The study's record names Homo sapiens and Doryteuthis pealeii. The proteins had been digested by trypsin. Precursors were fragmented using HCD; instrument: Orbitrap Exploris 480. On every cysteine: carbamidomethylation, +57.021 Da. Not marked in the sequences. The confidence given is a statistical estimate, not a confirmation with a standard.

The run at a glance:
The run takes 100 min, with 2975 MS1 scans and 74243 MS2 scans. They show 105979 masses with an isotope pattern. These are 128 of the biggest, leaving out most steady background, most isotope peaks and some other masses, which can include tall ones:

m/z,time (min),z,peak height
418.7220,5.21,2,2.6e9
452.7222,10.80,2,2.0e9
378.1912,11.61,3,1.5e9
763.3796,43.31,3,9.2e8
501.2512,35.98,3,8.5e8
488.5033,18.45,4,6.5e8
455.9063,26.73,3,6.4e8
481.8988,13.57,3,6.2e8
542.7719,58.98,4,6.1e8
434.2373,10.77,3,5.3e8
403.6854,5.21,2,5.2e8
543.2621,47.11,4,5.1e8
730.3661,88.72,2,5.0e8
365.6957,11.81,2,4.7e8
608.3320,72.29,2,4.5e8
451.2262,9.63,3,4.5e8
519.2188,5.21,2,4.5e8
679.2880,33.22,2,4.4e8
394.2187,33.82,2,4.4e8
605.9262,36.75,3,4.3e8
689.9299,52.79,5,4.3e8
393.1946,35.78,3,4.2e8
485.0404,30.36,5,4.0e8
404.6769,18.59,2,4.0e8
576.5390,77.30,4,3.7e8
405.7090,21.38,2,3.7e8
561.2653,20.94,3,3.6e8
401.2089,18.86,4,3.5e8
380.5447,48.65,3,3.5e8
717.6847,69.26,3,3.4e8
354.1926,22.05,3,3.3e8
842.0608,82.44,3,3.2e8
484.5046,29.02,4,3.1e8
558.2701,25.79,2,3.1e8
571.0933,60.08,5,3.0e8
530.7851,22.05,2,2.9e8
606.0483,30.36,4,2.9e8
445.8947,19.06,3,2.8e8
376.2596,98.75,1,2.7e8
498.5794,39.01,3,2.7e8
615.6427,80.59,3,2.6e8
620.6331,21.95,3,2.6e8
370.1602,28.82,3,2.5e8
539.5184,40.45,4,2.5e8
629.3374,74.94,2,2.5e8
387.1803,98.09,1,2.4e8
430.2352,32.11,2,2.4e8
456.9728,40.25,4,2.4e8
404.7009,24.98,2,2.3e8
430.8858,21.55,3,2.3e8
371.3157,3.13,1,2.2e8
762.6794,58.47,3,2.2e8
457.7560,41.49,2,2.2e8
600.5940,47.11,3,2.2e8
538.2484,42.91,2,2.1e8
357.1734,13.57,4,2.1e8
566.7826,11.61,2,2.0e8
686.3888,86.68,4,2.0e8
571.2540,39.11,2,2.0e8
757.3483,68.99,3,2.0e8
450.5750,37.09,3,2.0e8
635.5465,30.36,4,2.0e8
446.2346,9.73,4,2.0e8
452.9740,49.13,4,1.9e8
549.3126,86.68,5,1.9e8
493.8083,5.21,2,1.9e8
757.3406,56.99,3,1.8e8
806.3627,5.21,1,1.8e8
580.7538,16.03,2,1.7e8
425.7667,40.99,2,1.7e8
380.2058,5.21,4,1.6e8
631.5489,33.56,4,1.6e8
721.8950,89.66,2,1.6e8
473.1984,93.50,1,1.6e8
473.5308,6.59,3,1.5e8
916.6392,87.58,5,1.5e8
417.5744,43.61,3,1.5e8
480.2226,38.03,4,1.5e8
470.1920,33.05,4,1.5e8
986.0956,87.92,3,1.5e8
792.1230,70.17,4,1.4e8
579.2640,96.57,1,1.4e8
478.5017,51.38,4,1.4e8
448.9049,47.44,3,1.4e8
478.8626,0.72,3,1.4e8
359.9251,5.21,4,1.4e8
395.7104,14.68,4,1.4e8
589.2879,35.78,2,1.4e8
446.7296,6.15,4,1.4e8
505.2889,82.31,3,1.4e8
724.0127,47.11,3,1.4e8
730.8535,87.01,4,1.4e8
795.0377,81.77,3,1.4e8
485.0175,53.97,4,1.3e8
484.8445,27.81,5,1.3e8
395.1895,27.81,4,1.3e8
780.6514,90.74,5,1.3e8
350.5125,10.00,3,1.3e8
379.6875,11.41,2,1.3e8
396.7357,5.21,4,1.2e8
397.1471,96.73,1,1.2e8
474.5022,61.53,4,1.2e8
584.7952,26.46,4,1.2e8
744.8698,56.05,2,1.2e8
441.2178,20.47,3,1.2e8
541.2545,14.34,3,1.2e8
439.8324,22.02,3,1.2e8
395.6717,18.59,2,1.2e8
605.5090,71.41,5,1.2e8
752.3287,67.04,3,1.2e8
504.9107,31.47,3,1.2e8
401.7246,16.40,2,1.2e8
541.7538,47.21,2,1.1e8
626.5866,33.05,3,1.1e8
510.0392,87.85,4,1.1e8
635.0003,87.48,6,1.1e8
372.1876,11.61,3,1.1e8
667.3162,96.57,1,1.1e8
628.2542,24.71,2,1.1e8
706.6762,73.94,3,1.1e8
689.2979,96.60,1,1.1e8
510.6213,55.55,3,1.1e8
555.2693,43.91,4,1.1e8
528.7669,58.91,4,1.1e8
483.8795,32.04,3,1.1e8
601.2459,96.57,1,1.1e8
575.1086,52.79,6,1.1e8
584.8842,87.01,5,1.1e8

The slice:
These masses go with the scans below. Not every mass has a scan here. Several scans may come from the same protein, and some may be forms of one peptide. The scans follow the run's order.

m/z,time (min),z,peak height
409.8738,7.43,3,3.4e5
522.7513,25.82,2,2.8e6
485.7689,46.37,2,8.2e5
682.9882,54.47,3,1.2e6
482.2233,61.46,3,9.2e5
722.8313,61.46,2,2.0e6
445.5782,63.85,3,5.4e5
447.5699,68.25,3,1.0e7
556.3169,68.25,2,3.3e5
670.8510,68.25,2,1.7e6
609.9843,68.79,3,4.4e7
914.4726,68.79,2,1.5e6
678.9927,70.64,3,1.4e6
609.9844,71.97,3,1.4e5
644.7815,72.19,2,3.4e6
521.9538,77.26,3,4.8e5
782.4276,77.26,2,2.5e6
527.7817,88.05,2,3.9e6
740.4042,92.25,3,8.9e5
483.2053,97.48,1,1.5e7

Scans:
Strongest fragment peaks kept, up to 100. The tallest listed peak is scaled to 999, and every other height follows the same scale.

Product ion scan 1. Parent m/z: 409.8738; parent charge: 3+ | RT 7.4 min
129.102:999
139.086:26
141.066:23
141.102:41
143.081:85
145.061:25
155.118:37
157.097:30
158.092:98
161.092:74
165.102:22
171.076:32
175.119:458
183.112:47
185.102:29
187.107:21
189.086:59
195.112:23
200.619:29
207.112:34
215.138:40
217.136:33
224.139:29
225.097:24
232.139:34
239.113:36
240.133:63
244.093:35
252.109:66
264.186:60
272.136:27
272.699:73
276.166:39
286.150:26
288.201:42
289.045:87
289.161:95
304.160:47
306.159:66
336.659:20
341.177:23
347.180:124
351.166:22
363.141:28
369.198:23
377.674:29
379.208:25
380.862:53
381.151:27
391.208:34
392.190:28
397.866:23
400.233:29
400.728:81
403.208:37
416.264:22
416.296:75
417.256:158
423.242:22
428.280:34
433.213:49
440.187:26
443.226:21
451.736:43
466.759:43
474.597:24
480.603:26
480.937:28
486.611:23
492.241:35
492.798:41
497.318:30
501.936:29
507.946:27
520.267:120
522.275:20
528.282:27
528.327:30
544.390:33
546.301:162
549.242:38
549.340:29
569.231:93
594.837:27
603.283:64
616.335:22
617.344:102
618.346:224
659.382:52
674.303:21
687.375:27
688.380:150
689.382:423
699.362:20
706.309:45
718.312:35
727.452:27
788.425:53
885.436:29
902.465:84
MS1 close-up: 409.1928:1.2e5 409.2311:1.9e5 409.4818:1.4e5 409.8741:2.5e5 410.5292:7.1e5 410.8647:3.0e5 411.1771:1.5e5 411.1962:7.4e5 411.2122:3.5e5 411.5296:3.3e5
Possible peptides:
1. STHNELEKNR, 99%
Ion assignments: {"y1-NH3": 158.092, "a2": 161.092, "b2-H2O": 171.076, "y1": 175.119, "b2": 189.086, "y3-NH3 2+": 200.619, "y2-NH3": 272.136, "y2": 289.161, "y8 3+": 347.180, "internal HNE-H2O": 363.141, "y9 3+": 380.862, "internal HNE": 381.151, "y3-NH3": 400.233, "y3": 417.256, "b4": 440.187, "y7-NH3 2+": 443.226, "y7 2+": 451.736, "y8 2+": 520.267, "y4-H2O": 528.282, "y4": 546.301, "b5": 569.231, "y5": 659.382, "y6": 788.425, "y7-NH3": 885.436, "y7": 902.465}

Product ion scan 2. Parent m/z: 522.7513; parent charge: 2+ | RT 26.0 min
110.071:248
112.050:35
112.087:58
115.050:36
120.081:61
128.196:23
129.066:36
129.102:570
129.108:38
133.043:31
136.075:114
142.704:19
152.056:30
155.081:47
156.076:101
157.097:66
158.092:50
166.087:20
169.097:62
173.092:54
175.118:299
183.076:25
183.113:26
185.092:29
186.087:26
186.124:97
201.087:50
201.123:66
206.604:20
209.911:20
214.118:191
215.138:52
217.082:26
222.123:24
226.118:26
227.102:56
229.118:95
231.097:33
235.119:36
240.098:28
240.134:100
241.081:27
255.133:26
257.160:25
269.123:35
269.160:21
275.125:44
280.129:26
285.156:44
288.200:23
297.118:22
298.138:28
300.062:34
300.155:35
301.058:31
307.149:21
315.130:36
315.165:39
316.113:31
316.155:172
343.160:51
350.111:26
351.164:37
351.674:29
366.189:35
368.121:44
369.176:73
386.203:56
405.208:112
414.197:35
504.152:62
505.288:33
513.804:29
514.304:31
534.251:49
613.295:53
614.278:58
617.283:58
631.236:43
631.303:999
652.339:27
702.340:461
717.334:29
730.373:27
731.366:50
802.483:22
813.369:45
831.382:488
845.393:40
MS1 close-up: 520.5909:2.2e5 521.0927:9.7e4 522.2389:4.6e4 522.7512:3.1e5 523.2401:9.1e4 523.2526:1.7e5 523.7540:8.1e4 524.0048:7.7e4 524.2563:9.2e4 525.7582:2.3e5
Possible peptides:
1. NEAVPETER, 98%
Ion assignments: {"Imm-R-NH3": 112.087, "y1-NH3": 158.092, "y1": 175.118, "b3-H2O": 297.118, "internal EAV": 300.155, "y5-H2O 2+": 307.149, "b3": 315.130, "y5 2+": 316.155, "a4": 386.203, "y3": 405.208, "b4": 414.197, "y4": 534.251, "y5-H2O": 613.295, "y5-NH3": 614.278, "y5": 631.303, "y6": 730.373}

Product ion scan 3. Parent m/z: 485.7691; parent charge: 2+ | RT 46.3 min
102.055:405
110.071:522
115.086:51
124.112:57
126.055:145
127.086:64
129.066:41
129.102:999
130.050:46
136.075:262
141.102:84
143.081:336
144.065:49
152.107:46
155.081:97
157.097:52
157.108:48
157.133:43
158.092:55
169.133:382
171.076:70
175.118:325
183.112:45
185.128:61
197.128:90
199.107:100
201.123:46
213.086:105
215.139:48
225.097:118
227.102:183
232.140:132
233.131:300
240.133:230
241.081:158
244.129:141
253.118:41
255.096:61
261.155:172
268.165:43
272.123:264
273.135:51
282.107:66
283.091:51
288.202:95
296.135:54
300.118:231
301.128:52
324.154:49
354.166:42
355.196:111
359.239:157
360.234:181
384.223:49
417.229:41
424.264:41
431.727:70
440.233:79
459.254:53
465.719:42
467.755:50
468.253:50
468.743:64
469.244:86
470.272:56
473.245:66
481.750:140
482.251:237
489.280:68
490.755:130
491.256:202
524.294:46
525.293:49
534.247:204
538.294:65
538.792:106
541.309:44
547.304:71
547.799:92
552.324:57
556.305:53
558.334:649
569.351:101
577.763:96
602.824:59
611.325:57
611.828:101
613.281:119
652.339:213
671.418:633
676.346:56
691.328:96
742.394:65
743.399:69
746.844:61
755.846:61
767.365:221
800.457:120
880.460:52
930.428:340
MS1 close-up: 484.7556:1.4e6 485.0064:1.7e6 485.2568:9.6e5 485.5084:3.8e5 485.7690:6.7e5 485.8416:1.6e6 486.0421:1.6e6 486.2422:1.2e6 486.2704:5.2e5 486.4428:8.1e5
Possible peptides: unidentified

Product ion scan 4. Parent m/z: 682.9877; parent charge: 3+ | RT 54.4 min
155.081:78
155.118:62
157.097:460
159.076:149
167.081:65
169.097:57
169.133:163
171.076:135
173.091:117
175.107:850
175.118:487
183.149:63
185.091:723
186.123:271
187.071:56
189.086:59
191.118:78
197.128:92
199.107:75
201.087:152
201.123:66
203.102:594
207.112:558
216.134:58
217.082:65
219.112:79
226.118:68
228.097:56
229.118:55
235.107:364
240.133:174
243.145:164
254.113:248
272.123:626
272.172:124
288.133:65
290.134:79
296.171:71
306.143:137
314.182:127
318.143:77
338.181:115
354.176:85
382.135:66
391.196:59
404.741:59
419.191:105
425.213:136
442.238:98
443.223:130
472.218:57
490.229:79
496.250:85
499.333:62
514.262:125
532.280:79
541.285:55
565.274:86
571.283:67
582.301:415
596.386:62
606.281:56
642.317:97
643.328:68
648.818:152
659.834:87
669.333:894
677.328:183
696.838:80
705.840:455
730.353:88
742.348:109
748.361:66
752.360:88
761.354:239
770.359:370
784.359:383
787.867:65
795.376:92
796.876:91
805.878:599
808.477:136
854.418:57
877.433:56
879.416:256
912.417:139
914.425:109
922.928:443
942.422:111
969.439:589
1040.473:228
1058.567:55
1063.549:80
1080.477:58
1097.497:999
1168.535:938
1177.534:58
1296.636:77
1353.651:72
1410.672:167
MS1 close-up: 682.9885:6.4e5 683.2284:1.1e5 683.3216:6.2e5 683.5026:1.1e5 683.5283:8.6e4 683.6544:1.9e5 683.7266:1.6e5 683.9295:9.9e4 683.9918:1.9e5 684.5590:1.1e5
Possible peptides:
1. TTSFAEGGKAGAGQDSPFYR, 99%
Ion assignments: {"internal EG-CO": 159.076, "internal TS-H2O": 171.076, "internal AE-CO": 173.091, "a2": 175.107, "y1": 175.118, "b2-H2O": 185.091, "internal GK": 186.123, "internal EG": 187.071, "internal TS": 189.086, "internal FA-CO": 191.118, "internal AE": 201.087, "b2": 203.102, "internal SF-CO": 207.112, "internal FA": 219.112, "internal SF": 235.107, "internal GGK": 243.145, "b3-H2O": 272.123, "internal SFA-H2O": 288.133, "b3": 290.134, "internal SFA": 306.143, "internal GGKA": 314.182, "y2": 338.181, "b4-H2O": 419.191, "b5-H2O": 490.229, "y4-NH3": 565.274, "y4": 582.301, "y12 2+": 648.818, "y5": 669.333, "y13 2+": 677.328, "y14-H2O 2+": 696.838, "y14 2+": 705.840, "y15-H2O 2+": 761.354, "y15 2+": 770.359, "y6": 784.359, "y16-H2O 2+": 796.876, "y16 2+": 805.878, "b9": 879.416, "y7": 912.417, "y18 2+": 922.928, "y8": 969.439, "y9": 1040.473, "y10-NH3": 1080.477, "y10": 1097.497, "y11": 1168.535, "y12": 1296.636, "y13": 1353.651, "y14": 1410.672}

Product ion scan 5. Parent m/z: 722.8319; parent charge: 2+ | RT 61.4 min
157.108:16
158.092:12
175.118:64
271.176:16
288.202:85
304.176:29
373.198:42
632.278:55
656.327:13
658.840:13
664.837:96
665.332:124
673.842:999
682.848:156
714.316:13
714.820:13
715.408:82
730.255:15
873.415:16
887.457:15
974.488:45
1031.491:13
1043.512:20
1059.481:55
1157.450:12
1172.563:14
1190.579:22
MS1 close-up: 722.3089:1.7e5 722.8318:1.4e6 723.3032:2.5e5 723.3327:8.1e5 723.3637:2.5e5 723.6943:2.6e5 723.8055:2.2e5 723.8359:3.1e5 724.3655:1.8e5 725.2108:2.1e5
Possible peptides:
1. RFS(+79.97)SGDLQGELR, 98%
Ion assignments: {"y1-H2O": 157.108, "y1-NH3": 158.092, "y1": 175.118, "y2-NH3": 271.176, "y2": 288.202, "b2": 304.176, "b3-H3PO4": 373.198, "b6-H3PO4": 632.278, "prec-H3PO4 2+": 673.842, "prec-NH3 2+": 714.316, "prec-NH3 2+ isotope": 714.820, "y6": 715.408, "b6": 730.255, "b8-H3PO4": 873.415, "y8": 887.457, "y9": 974.488, "y10-H3PO4": 1043.512, "b10-H3PO4": 1059.481, "b10": 1157.450, "b11-H3PO4": 1172.563, "y11-H3PO4": 1190.579}

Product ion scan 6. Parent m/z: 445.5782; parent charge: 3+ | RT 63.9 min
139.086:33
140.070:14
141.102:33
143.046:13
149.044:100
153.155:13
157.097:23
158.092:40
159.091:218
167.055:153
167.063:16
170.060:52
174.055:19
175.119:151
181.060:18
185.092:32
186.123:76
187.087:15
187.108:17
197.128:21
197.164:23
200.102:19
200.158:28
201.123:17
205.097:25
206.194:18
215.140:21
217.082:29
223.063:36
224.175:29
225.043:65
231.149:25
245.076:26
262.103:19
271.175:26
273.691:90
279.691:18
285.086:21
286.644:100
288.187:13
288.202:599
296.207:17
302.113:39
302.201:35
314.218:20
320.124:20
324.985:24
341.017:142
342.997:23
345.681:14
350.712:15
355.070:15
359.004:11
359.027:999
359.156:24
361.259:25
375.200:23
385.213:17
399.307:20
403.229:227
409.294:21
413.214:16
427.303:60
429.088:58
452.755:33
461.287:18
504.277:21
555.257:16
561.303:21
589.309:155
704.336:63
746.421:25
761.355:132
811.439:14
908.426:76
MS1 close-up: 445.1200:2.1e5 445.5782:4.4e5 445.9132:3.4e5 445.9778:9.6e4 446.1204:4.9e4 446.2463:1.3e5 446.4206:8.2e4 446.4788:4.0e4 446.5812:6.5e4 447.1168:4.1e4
Possible peptides:
1. GKKIFGDWDLR, 99%
Ion assignments: {"y1-NH3": 158.092, "Imm-W": 159.091, "y1": 175.119, "b2": 186.123, "internal FG": 205.097, "y2-NH3": 271.175, "y4-NH3 2+": 286.644, "y2": 288.202, "b3-H2O": 296.207, "internal DW": 302.113, "b3": 314.218, "internal FGD": 320.124, "a4": 399.307, "y3": 403.229, "b4-H2O": 409.294, "b4": 427.303, "y4": 589.309, "y5": 704.336, "b7": 746.421, "y6": 761.355, "y7": 908.426}

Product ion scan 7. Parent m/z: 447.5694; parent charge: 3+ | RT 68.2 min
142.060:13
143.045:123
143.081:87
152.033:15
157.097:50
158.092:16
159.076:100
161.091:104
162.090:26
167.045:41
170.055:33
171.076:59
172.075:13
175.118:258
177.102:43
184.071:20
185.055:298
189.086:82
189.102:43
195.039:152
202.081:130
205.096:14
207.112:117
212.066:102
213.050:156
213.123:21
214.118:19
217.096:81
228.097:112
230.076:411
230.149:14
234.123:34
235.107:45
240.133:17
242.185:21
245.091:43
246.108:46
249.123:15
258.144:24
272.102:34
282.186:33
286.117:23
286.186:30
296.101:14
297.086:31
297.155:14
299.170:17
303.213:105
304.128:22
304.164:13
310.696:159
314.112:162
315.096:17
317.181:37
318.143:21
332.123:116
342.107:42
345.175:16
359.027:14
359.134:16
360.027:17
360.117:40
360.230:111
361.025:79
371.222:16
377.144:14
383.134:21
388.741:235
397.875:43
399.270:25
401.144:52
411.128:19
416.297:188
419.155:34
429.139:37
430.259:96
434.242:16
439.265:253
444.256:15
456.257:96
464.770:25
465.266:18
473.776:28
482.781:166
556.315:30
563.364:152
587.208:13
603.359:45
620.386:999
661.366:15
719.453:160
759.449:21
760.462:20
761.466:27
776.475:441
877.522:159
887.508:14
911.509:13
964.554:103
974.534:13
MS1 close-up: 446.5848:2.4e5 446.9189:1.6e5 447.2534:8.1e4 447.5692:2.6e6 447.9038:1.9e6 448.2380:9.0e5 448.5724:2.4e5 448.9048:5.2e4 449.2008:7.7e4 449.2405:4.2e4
Possible peptides:
1. DNFSTGVGFLKR, 99%
Ion assignments: {"internal GV": 157.097, "y1-NH3": 158.092, "internal TG": 159.076, "internal ST-CO": 161.091, "internal ST-H2O": 171.076, "y1": 175.118, "internal GF-CO": 177.102, "internal ST": 189.086, "a2": 202.081, "internal GF": 205.096, "internal FS-CO": 207.112, "b2-H2O": 212.066, "b2-NH3": 213.050, "internal GVG": 214.118, "internal FS-H2O": 217.096, "internal STG-H2O": 228.097, "b2": 230.076, "internal FS": 235.107, "internal TGV-H2O": 240.133, "internal LK": 242.185, "internal STG": 246.108, "internal TGV": 258.144, "y4 2+": 282.186, "y2-NH3": 286.186, "y2": 303.213, "internal VGF": 304.164, "y5 2+": 310.696, "internal STGV": 345.175, "b3-H2O": 359.134, "b3-NH3": 360.117, "y6 2+": 360.230, "b3": 377.144, "y7 2+": 388.741, "y3-NH3": 399.270, "y3": 416.297, "y8-H2O 2+": 430.259, "y8 2+": 439.265, "y9-H2O 2+": 473.776, "y9 2+": 482.781, "y10 2+": 556.315, "y4": 563.364, "y5-NH3": 603.359, "y5": 620.386, "y6": 719.453, "y7-NH3": 759.449, "y7": 776.475, "y8": 877.522, "y9": 964.554}

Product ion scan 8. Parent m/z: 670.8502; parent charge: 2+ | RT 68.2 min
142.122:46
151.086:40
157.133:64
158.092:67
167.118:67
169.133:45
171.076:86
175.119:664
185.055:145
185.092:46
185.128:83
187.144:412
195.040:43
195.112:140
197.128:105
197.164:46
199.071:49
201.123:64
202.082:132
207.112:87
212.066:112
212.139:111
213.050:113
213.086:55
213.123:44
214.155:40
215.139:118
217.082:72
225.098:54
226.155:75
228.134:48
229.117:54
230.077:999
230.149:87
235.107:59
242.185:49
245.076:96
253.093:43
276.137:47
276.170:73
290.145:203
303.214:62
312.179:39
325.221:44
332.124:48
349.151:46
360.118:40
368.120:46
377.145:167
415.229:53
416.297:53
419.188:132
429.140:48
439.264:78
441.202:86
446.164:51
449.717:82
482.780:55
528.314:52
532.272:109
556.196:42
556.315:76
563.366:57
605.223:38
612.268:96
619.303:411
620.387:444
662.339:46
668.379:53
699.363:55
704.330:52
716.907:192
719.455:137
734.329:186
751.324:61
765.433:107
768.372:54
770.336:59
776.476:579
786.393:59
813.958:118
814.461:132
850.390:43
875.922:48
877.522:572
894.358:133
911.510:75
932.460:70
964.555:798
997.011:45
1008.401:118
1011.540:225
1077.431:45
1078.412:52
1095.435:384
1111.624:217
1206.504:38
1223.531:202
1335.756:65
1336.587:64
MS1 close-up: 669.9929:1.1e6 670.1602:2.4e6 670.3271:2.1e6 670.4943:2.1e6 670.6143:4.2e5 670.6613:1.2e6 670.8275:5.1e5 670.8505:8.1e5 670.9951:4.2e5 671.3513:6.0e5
The same neutral mass as scan 7, at another charge and at about the same time. The peaks in common include scan 7's y5, y6, y7, y8, y8 2+, y9, y9 2+ and y10 2+.
Possible peptides:
1. DNFSTGVGFLKR, 99%
Ion assignments: {"y1-NH3": 158.092, "y1": 175.119, "a2": 202.082, "internal FS-CO": 207.112, "b2-H2O": 212.066, "b2-NH3": 213.050, "b2": 230.077, "internal FS": 235.107, "internal LK": 242.185, "y2": 303.214, "a3": 349.151, "b3-NH3": 360.118, "b3": 377.145, "y3": 416.297, "y8 2+": 439.264, "b4-H2O": 446.164, "y9 2+": 482.780, "y10 2+": 556.315, "y4": 563.366, "b6-NH3": 605.223, "y5": 620.387, "prec-NH3 2+": 662.339, "y6": 719.455, "y7": 776.476, "y8": 877.522, "y9": 964.555, "y10": 1111.624}

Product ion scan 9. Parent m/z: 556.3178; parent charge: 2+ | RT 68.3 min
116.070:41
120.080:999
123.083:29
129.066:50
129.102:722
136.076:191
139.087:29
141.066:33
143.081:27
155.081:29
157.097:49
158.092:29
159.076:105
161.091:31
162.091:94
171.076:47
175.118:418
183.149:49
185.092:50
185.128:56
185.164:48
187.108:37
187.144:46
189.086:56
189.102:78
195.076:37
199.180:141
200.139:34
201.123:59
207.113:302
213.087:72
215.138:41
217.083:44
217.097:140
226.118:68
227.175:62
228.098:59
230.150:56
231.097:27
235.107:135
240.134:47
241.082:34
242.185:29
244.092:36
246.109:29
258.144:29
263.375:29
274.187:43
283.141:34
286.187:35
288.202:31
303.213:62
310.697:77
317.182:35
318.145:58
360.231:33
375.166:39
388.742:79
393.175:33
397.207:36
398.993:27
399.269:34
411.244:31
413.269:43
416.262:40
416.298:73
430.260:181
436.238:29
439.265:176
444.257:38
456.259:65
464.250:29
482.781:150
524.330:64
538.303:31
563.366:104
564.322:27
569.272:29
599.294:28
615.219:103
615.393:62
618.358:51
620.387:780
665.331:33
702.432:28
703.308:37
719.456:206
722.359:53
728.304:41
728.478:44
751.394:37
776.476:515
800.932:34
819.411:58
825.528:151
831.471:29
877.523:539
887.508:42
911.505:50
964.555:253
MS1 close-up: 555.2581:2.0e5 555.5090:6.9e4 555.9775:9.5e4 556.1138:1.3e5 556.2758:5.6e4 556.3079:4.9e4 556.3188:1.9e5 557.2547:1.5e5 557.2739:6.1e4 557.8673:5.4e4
Against scan 8, the neutral mass is about 229.06 Da lighter. The two peak together, so the shorter may have broken off the longer in the ion source. The peaks in common include scan 8's y4, y5, y6, y7, y8, y8 2+, y9 and y9 2+.
Possible peptides:
1. FSTGVGFLKR, 99%
Ion assignments: {"Imm-F": 120.080, "internal GV-CO": 129.102, "internal TG-H2O": 141.066, "internal GV": 157.097, "y1-NH3": 158.092, "internal TG": 159.076, "internal ST-CO": 161.091, "internal ST-H2O": 171.076, "y1": 175.118, "internal ST": 189.086, "a2": 207.113, "b2-H2O": 217.097, "internal STG-H2O": 228.098, "b2": 235.107, "internal TGV-H2O": 240.134, "internal LK": 242.185, "internal STG": 246.109, "internal TGV": 258.144, "y2-NH3": 286.187, "y2": 303.213, "y5 2+": 310.697, "b3-H2O": 318.145, "y6 2+": 360.231, "b4-H2O": 375.166, "y7 2+": 388.742, "b4": 393.175, "y3-NH3": 399.269, "y3": 416.298, "y8-H2O 2+": 430.260, "y8 2+": 439.265, "y9 2+": 482.781, "y4": 563.366, "y5": 620.387, "y6-NH3": 702.432, "y6": 719.456, "y7": 776.476, "y8": 877.523, "y9": 964.555}

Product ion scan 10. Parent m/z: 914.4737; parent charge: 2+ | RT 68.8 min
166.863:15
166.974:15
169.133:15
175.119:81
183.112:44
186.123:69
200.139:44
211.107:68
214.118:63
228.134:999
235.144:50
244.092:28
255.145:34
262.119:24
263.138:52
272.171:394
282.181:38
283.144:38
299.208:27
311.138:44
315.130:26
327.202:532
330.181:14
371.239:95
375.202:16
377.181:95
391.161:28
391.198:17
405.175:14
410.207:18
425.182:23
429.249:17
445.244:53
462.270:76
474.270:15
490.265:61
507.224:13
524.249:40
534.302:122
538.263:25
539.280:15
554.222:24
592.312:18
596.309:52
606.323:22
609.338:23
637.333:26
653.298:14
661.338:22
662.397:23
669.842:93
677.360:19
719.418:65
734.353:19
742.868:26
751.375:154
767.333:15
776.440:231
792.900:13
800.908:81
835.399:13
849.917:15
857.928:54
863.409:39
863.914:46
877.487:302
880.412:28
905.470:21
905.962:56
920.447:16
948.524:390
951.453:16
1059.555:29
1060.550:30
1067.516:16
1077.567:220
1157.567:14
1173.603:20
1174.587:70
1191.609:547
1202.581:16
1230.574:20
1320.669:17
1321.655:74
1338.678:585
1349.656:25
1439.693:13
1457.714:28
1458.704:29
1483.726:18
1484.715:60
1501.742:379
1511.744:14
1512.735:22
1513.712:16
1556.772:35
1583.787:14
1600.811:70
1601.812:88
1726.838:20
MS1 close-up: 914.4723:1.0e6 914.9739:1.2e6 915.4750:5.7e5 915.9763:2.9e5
Possible peptides:
1. INVYFNEATGGKYVPR, 99%
Ion assignments: {"y1": 175.119, "internal GK": 186.123, "a2": 200.139, "b2-NH3": 211.107, "internal NV": 214.118, "b2": 228.134, "internal VY-CO": 235.144, "internal NE": 244.092, "y2-NH3": 255.145, "internal FN": 262.119, "internal VY": 263.138, "y2": 272.171, "internal YF-CO": 283.144, "a3": 299.208, "internal YF": 311.138, "internal NEA": 315.130, "b3": 327.202, "y3": 371.239, "internal NVY": 377.181, "internal FNE": 391.161, "internal VYF": 410.207, "internal YFN": 425.182, "a4": 462.270, "b4": 490.265, "internal NVYF": 524.249, "y4": 534.302, "internal YFNE": 554.222, "y11 2+": 596.309, "a5": 609.338, "b5": 637.333, "y5": 662.397, "y12 2+": 669.842, "y6": 719.418, "b6-NH3": 734.353, "b6": 751.375, "y7": 776.440, "y14 2+": 800.908, "y15 2+": 857.928, "y8": 877.487, "b7": 880.412, "prec-H2O 2+": 905.470, "prec-NH3 2+": 905.962, "y9": 948.524, "b8": 951.453, "y10-H2O": 1059.555, "y10-NH3": 1060.550, "y10": 1077.567, "y11-H2O": 1173.603, "y11-NH3": 1174.587, "y11": 1191.609, "y12-H2O": 1320.669, "y12-NH3": 1321.655, "y12": 1338.678, "b13-H2O": 1439.693, "b13": 1457.714, "y13-H2O": 1483.726, "y13-NH3": 1484.715, "y13": 1501.742, "b14": 1556.772, "y14-NH3": 1583.787, "y14": 1600.811, "y14 isotope": 1601.812}

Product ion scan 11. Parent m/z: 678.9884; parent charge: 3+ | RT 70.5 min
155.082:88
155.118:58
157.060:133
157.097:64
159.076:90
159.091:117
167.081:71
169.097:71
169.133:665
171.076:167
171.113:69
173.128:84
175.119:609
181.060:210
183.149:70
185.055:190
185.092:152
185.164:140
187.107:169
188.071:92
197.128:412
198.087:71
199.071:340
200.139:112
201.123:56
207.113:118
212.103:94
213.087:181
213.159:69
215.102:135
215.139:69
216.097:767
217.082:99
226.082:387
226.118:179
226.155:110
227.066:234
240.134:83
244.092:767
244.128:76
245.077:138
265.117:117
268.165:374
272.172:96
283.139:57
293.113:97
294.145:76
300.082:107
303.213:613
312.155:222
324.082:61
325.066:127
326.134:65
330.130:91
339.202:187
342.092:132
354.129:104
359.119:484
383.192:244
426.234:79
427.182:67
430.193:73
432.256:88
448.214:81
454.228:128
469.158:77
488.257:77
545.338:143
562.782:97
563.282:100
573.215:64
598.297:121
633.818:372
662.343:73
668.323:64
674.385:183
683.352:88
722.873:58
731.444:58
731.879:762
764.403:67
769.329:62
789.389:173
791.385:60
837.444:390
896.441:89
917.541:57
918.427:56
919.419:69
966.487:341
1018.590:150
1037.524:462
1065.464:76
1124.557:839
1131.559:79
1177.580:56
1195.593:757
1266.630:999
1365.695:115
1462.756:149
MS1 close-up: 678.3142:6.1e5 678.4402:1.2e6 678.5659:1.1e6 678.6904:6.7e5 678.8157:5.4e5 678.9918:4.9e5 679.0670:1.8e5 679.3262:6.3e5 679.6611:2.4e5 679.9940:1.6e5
Possible peptides:
1. NDEVDPVAASAEYELEKR, 60%
2. NEDVDPVAASAEYELEKR, 40%
The order of two neighbouring residues is in doubt.
Ion assignments under the best match: {"internal AS": 159.076, "internal PV-CO": 169.133, "internal VA": 171.113, "y1": 175.119, "internal DP-CO": 185.092, "internal VD-CO": 187.107, "internal PV": 197.128, "internal DP": 213.087, "internal VD": 215.102, "internal DE-CO": 217.082, "internal DE-H2O": 227.066, "internal DE": 245.077, "internal EY-CO": 265.117, "internal PVA": 268.165, "internal EY": 293.113, "y2": 303.213, "internal VDP": 312.155, "internal PVAA": 339.202, "b3-NH3": 342.092, "b3": 359.119, "internal DPVA": 383.192, "internal PVAAS": 426.234, "y3": 432.256, "y4": 545.338, "y9 2+": 562.782, "y9 2+ isotope": 563.282, "b5": 573.215, "y10 2+": 598.297, "y11 2+": 633.818, "y5": 674.385, "y12 2+": 683.352, "y13-H2O 2+": 722.873, "y13 2+": 731.879, "b7": 769.329, "y14 2+": 789.389, "y6": 837.444, "y7": 966.487, "y8": 1037.524, "y9": 1124.557, "y10-H2O": 1177.580, "y10": 1195.593, "y11": 1266.630, "y12": 1365.695, "y13": 1462.756}

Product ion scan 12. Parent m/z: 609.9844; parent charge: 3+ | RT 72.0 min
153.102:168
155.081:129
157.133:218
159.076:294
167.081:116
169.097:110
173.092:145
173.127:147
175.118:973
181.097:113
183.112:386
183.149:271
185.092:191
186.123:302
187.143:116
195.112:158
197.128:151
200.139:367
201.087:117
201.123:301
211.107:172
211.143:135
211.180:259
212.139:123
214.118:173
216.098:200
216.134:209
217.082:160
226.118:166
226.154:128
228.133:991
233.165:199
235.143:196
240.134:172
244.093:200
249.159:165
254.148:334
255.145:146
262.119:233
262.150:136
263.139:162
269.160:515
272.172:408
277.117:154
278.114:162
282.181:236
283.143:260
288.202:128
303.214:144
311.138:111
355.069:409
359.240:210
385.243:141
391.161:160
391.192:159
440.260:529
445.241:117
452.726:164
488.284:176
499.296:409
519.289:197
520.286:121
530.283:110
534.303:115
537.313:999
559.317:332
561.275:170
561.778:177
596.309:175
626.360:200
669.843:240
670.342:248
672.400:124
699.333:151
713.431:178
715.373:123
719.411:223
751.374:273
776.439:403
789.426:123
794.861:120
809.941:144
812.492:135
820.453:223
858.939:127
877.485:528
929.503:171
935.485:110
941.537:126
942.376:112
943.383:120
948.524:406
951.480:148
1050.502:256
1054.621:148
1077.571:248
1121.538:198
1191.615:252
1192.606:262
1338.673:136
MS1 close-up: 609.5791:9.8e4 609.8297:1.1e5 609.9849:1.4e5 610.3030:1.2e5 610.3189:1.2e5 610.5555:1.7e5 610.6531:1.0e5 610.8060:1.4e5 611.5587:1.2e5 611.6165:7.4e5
The same neutral mass as scan 10, at another charge, but 3 min later. The peaks in common include that scan's y7, y8, y9, y10, y11, y11 2+, y12 and y12 2+.
Possible peptides:
1. INVYFNEATGGKYVPR, 99%
Ion assignments: {"y1": 175.118, "y3 2+": 186.123, "a2": 200.139, "b2-NH3": 211.107, "internal TGG": 216.098, "b2": 228.133, "y2-NH3": 255.145, "y2": 272.172, "internal FNE": 391.161, "internal KYVP": 488.284, "y10-H2O 2+": 530.283, "y4": 534.303, "y11 2+": 596.309, "y12 2+": 669.843, "y12 2+ isotope": 670.342, "y6": 719.411, "b6": 751.374, "y7": 776.439, "y8": 877.485, "y9": 948.524, "y10": 1077.571, "y11": 1191.615, "y12": 1338.673}

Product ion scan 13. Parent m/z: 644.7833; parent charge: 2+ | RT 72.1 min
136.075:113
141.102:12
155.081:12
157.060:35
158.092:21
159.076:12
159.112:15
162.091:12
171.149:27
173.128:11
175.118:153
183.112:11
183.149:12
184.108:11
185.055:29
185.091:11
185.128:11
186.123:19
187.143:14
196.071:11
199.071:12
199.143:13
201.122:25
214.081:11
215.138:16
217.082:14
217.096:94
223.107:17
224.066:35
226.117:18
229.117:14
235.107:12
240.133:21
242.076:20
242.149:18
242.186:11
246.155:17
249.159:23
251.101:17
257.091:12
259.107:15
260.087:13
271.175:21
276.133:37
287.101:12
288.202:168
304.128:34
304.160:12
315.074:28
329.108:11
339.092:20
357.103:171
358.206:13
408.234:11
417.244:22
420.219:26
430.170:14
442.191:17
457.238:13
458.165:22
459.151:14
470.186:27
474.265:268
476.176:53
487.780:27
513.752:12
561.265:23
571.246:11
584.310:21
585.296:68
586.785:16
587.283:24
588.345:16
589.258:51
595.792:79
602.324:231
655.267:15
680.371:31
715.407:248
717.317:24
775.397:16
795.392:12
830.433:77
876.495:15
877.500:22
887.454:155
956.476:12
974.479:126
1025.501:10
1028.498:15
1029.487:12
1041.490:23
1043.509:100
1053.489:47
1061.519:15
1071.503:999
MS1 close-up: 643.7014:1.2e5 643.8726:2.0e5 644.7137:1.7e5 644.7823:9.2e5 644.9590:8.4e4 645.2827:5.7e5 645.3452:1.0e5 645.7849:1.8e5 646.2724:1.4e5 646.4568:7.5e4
Against scan 5, this peptide measures about 156.10 Da lighter. The peaks in common include scan 5's y1, y2, y6, y8 and y9.
Possible peptides:
1. FS(+79.97)SGDLQGELR, 95%
Ion assignments: {"y1-NH3": 158.092, "y1": 175.118, "internal DL-CO": 201.122, "b2-H3PO4": 217.096, "internal DL": 229.117, "internal SGD-H2O": 242.076, "internal LQ": 242.149, "internal SGD": 260.087, "y2-NH3": 271.175, "y2": 288.202, "b3-H3PO4": 304.128, "b2": 315.074, "y6 2+": 358.206, "y3": 417.244, "y4-NH3": 457.238, "y4": 474.265, "b5-H3PO4": 476.176, "y10 2+": 571.246, "y5-H2O": 584.310, "y5-NH3": 585.296, "b6-H3PO4": 589.258, "prec-H3PO4 2+": 595.792, "y5": 602.324, "y6": 715.407, "b7-H3PO4": 717.317, "y7": 830.433, "y8": 887.454, "y9-H2O": 956.476, "y9": 974.479, "y10-H3PO4": 1043.509}

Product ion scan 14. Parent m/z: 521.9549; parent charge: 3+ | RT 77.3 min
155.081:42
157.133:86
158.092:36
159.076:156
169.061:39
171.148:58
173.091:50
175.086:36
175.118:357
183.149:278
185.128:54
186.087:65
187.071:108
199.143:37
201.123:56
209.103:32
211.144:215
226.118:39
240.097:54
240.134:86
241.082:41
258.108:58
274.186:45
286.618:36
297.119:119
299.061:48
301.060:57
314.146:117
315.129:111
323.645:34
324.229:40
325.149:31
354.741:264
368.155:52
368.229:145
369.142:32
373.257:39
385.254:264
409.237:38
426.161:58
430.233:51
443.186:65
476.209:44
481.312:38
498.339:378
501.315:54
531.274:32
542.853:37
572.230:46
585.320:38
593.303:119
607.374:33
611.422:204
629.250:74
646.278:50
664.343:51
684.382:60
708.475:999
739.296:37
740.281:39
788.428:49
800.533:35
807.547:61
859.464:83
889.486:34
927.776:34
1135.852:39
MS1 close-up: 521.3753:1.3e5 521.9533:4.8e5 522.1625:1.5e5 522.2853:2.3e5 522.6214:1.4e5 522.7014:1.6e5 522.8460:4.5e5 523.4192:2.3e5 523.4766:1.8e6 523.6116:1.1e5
Possible peptides:
1. DAQEQGQVPILPIR, 99%
Ion assignments: {"y1-NH3": 158.092, "a2": 159.076, "b2-H2O": 169.061, "y1": 175.118, "internal PI-CO": 183.149, "internal QG": 186.087, "b2": 187.071, "internal PI": 211.144, "internal QE-H2O": 240.097, "internal QE": 258.108, "b3-H2O": 297.119, "internal QGQ": 314.146, "b3": 315.129, "internal PIL": 324.229, "y6 2+": 354.741, "y3-NH3": 368.229, "y3": 385.254, "b4-H2O": 426.161, "internal QEQG": 443.186, "y4-NH3": 481.312, "y4": 498.339, "b5": 572.230, "y5": 611.422, "b6": 629.250, "y6": 708.475, "b7-H2O": 739.296, "b7-NH3": 740.281, "y7": 807.547}

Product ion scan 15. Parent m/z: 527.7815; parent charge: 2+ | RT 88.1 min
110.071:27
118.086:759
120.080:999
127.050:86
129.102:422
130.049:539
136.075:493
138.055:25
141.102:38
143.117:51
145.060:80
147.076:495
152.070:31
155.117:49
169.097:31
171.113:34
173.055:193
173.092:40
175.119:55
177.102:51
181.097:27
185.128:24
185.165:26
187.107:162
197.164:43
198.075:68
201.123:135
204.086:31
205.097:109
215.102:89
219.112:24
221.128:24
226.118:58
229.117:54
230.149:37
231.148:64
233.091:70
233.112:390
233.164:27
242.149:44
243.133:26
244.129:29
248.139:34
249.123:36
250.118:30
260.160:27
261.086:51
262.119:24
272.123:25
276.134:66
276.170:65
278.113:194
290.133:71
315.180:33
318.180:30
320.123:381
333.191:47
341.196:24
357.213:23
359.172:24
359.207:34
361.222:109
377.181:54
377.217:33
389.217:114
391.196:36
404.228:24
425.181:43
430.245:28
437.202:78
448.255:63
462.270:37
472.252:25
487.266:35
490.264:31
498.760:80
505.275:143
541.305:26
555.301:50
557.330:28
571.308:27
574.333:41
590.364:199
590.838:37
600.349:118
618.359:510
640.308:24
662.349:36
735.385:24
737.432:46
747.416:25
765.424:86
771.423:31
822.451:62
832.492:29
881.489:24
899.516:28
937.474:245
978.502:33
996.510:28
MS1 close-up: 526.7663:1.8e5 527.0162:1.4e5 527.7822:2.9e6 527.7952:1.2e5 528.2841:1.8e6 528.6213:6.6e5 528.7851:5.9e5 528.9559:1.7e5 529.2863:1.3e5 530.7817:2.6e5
Possible peptides:
1. KTFAGIFGDV, 99%
Ion assignments: {"y1": 118.086, "Imm-F": 120.080, "y2-H2O": 215.102, "b2": 230.149, "y2": 233.112, "internal AGI": 242.149, "y3-H2O": 272.123, "internal FAG": 276.134, "y3": 290.133, "internal GIF": 318.180, "internal FGD": 320.123, "b3-H2O": 359.207, "internal TFAG": 377.181, "b3": 377.217, "internal FAGI": 389.217, "b4-H2O": 430.245, "y4": 437.202, "b4": 448.255, "b5-H2O": 487.266, "b5": 505.275, "a6": 590.364, "b6-H2O": 600.349, "b6": 618.359, "a7": 737.432, "b7-H2O": 747.416, "b7": 765.424, "b8": 822.451, "b9": 937.474}

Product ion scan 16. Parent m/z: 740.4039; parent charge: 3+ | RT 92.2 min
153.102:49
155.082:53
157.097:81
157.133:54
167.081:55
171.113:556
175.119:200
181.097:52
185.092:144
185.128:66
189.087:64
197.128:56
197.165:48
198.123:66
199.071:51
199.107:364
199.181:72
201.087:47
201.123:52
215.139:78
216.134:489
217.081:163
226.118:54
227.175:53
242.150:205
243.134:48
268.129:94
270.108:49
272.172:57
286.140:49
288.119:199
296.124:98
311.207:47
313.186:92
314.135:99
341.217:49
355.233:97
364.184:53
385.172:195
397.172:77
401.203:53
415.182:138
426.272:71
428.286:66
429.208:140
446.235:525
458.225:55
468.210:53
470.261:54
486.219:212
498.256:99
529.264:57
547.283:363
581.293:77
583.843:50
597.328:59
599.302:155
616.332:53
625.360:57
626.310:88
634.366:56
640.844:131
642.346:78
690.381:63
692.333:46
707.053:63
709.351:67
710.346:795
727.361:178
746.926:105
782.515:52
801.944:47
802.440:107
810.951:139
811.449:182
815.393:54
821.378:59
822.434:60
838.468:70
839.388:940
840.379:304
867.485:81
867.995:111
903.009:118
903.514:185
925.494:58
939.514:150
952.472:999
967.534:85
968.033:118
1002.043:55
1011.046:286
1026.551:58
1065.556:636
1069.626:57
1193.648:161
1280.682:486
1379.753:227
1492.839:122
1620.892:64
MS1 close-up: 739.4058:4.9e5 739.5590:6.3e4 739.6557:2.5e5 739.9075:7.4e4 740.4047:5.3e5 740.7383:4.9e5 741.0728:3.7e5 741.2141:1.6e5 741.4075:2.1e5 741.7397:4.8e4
Possible peptides:
1. TPSEAIQLVSKLLEYTPSSR, 99%
Ion assignments: {"internal PS-CO": 157.097, "internal AI-CO": 157.133, "internal PS-H2O": 167.081, "a2": 171.113, "y1": 175.119, "b2-H2O": 181.097, "internal PS": 185.092, "internal AI": 185.128, "internal SE-CO": 189.087, "internal SK-H2O": 198.123, "internal SE-H2O": 199.071, "b2": 199.107, "internal LL-CO": 199.181, "internal EA": 201.087, "internal LE-CO": 215.139, "internal SK": 216.134, "internal SE": 217.081, "internal LL": 227.175, "internal IQ": 242.150, "internal LE": 243.134, "b3-H2O": 268.129, "internal SEA-H2O": 270.108, "b3": 286.140, "internal SEA": 288.119, "internal PSE-H2O": 296.124, "internal AIQ": 313.186, "internal PSE": 314.135, "internal QLV": 341.217, "internal IQL": 355.233, "internal PSEA": 385.172, "b4-H2O": 397.172, "internal SEAI": 401.203, "b4": 415.182, "internal AIQL": 426.272, "internal LVSK": 428.286, "y4-NH3": 429.208, "y4": 446.235, "a5": 458.225, "b5-H2O": 468.210, "b5": 486.219, "internal PSEAI": 498.256, "y5": 547.283, "b6-H2O": 581.293, "y10 2+": 597.328, "b6": 599.302, "b12-H2O 2+": 625.360, "internal PSEAIQ": 626.310, "b12 2+": 634.366, "y11 2+": 640.844, "y12 2+": 690.381, "y6-H2O": 692.333, "b7-H2O": 709.351, "y6": 710.346, "b7": 727.361, "y13 2+": 746.926, "y14-H2O 2+": 801.944, "y14-NH3 2+": 802.440, "y14 2+": 810.951, "y14 2+ isotope": 811.449, "y7-H2O": 821.378, "b8-H2O": 822.434, "y7": 839.388, "y15 2+": 867.485, "y15 2+ isotope": 867.995, "y16 2+": 903.009, "y16 2+ isotope": 903.514, "b9": 939.514, "y8": 952.472, "y17 2+": 967.534, "y17 2+ isotope": 968.033, "y18-H2O 2+": 1002.043, "y18 2+": 1011.046, "b10": 1026.551, "y9": 1065.556, "y10": 1193.648, "y11": 1280.682, "y12": 1379.753, "y13": 1492.839, "y14": 1620.892}

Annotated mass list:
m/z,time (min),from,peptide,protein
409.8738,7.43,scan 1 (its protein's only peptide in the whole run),STHNELEKNR,MXI1 (rests on one peptide)
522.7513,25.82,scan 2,NEAVPETER,PPP1R9A
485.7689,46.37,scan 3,unlabelled,-
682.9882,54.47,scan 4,TTSFAEGGKAGAGQDSPFYR,GSK3
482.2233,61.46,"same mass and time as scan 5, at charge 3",RFS(+79.97)SGDLQGELR,Synapsin-1 (O76323)
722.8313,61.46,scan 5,RFS(+79.97)SGDLQGELR,Synapsin-1 (O76323)
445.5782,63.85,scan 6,GKKIFGDWDLR,Synapsin-1 (O76323)
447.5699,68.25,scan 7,DNFSTGVGFLKR,Synapsin-1 (O76323)
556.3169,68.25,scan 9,FSTGVGFLKR,Synapsin-1 (O76323)
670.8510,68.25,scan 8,DNFSTGVGFLKR,Synapsin-1 (O76323)
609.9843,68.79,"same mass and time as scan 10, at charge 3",INVYFNEATGGKYVPR,Tubulin beta chain (A4D0I1)
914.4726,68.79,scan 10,INVYFNEATGGKYVPR,Tubulin beta chain (A4D0I1)
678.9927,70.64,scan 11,NDEVDPVAASAEYELEKR (uncertain),"PPP1R9A, if the peptide is right"
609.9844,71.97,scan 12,INVYFNEATGGKYVPR,Tubulin beta chain (A4D0I1)
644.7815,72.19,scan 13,FS(+79.97)SGDLQGELR,Synapsin-1 (O76323)
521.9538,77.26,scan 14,DAQEQGQVPILPIR,Synapsin-1 (O76323)
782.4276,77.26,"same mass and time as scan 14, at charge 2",DAQEQGQVPILPIR,Synapsin-1 (O76323)
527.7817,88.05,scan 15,KTFAGIFGDV,Synapsin-1 (O76323)
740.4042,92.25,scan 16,TPSEAIQLVSKLLEYTPSSR,GSK3
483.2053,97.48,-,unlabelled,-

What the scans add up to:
- Scans 4 and 16: 2 peptides of Glycogen synthase kinase 3 (GSK3, A0A8E6P5B8, Doryteuthis pealeii). These scans cover residues 7-26 and 310-329 of its 427 residues.
- Scans 5, 6, 7, 8, 9, 13, 14 and 15: 7 peptides of Synapsin-1 (O76323, Doryteuthis pealeii). These scans cover residues 19-56, 111-121 and 494-503 of its 503 residues.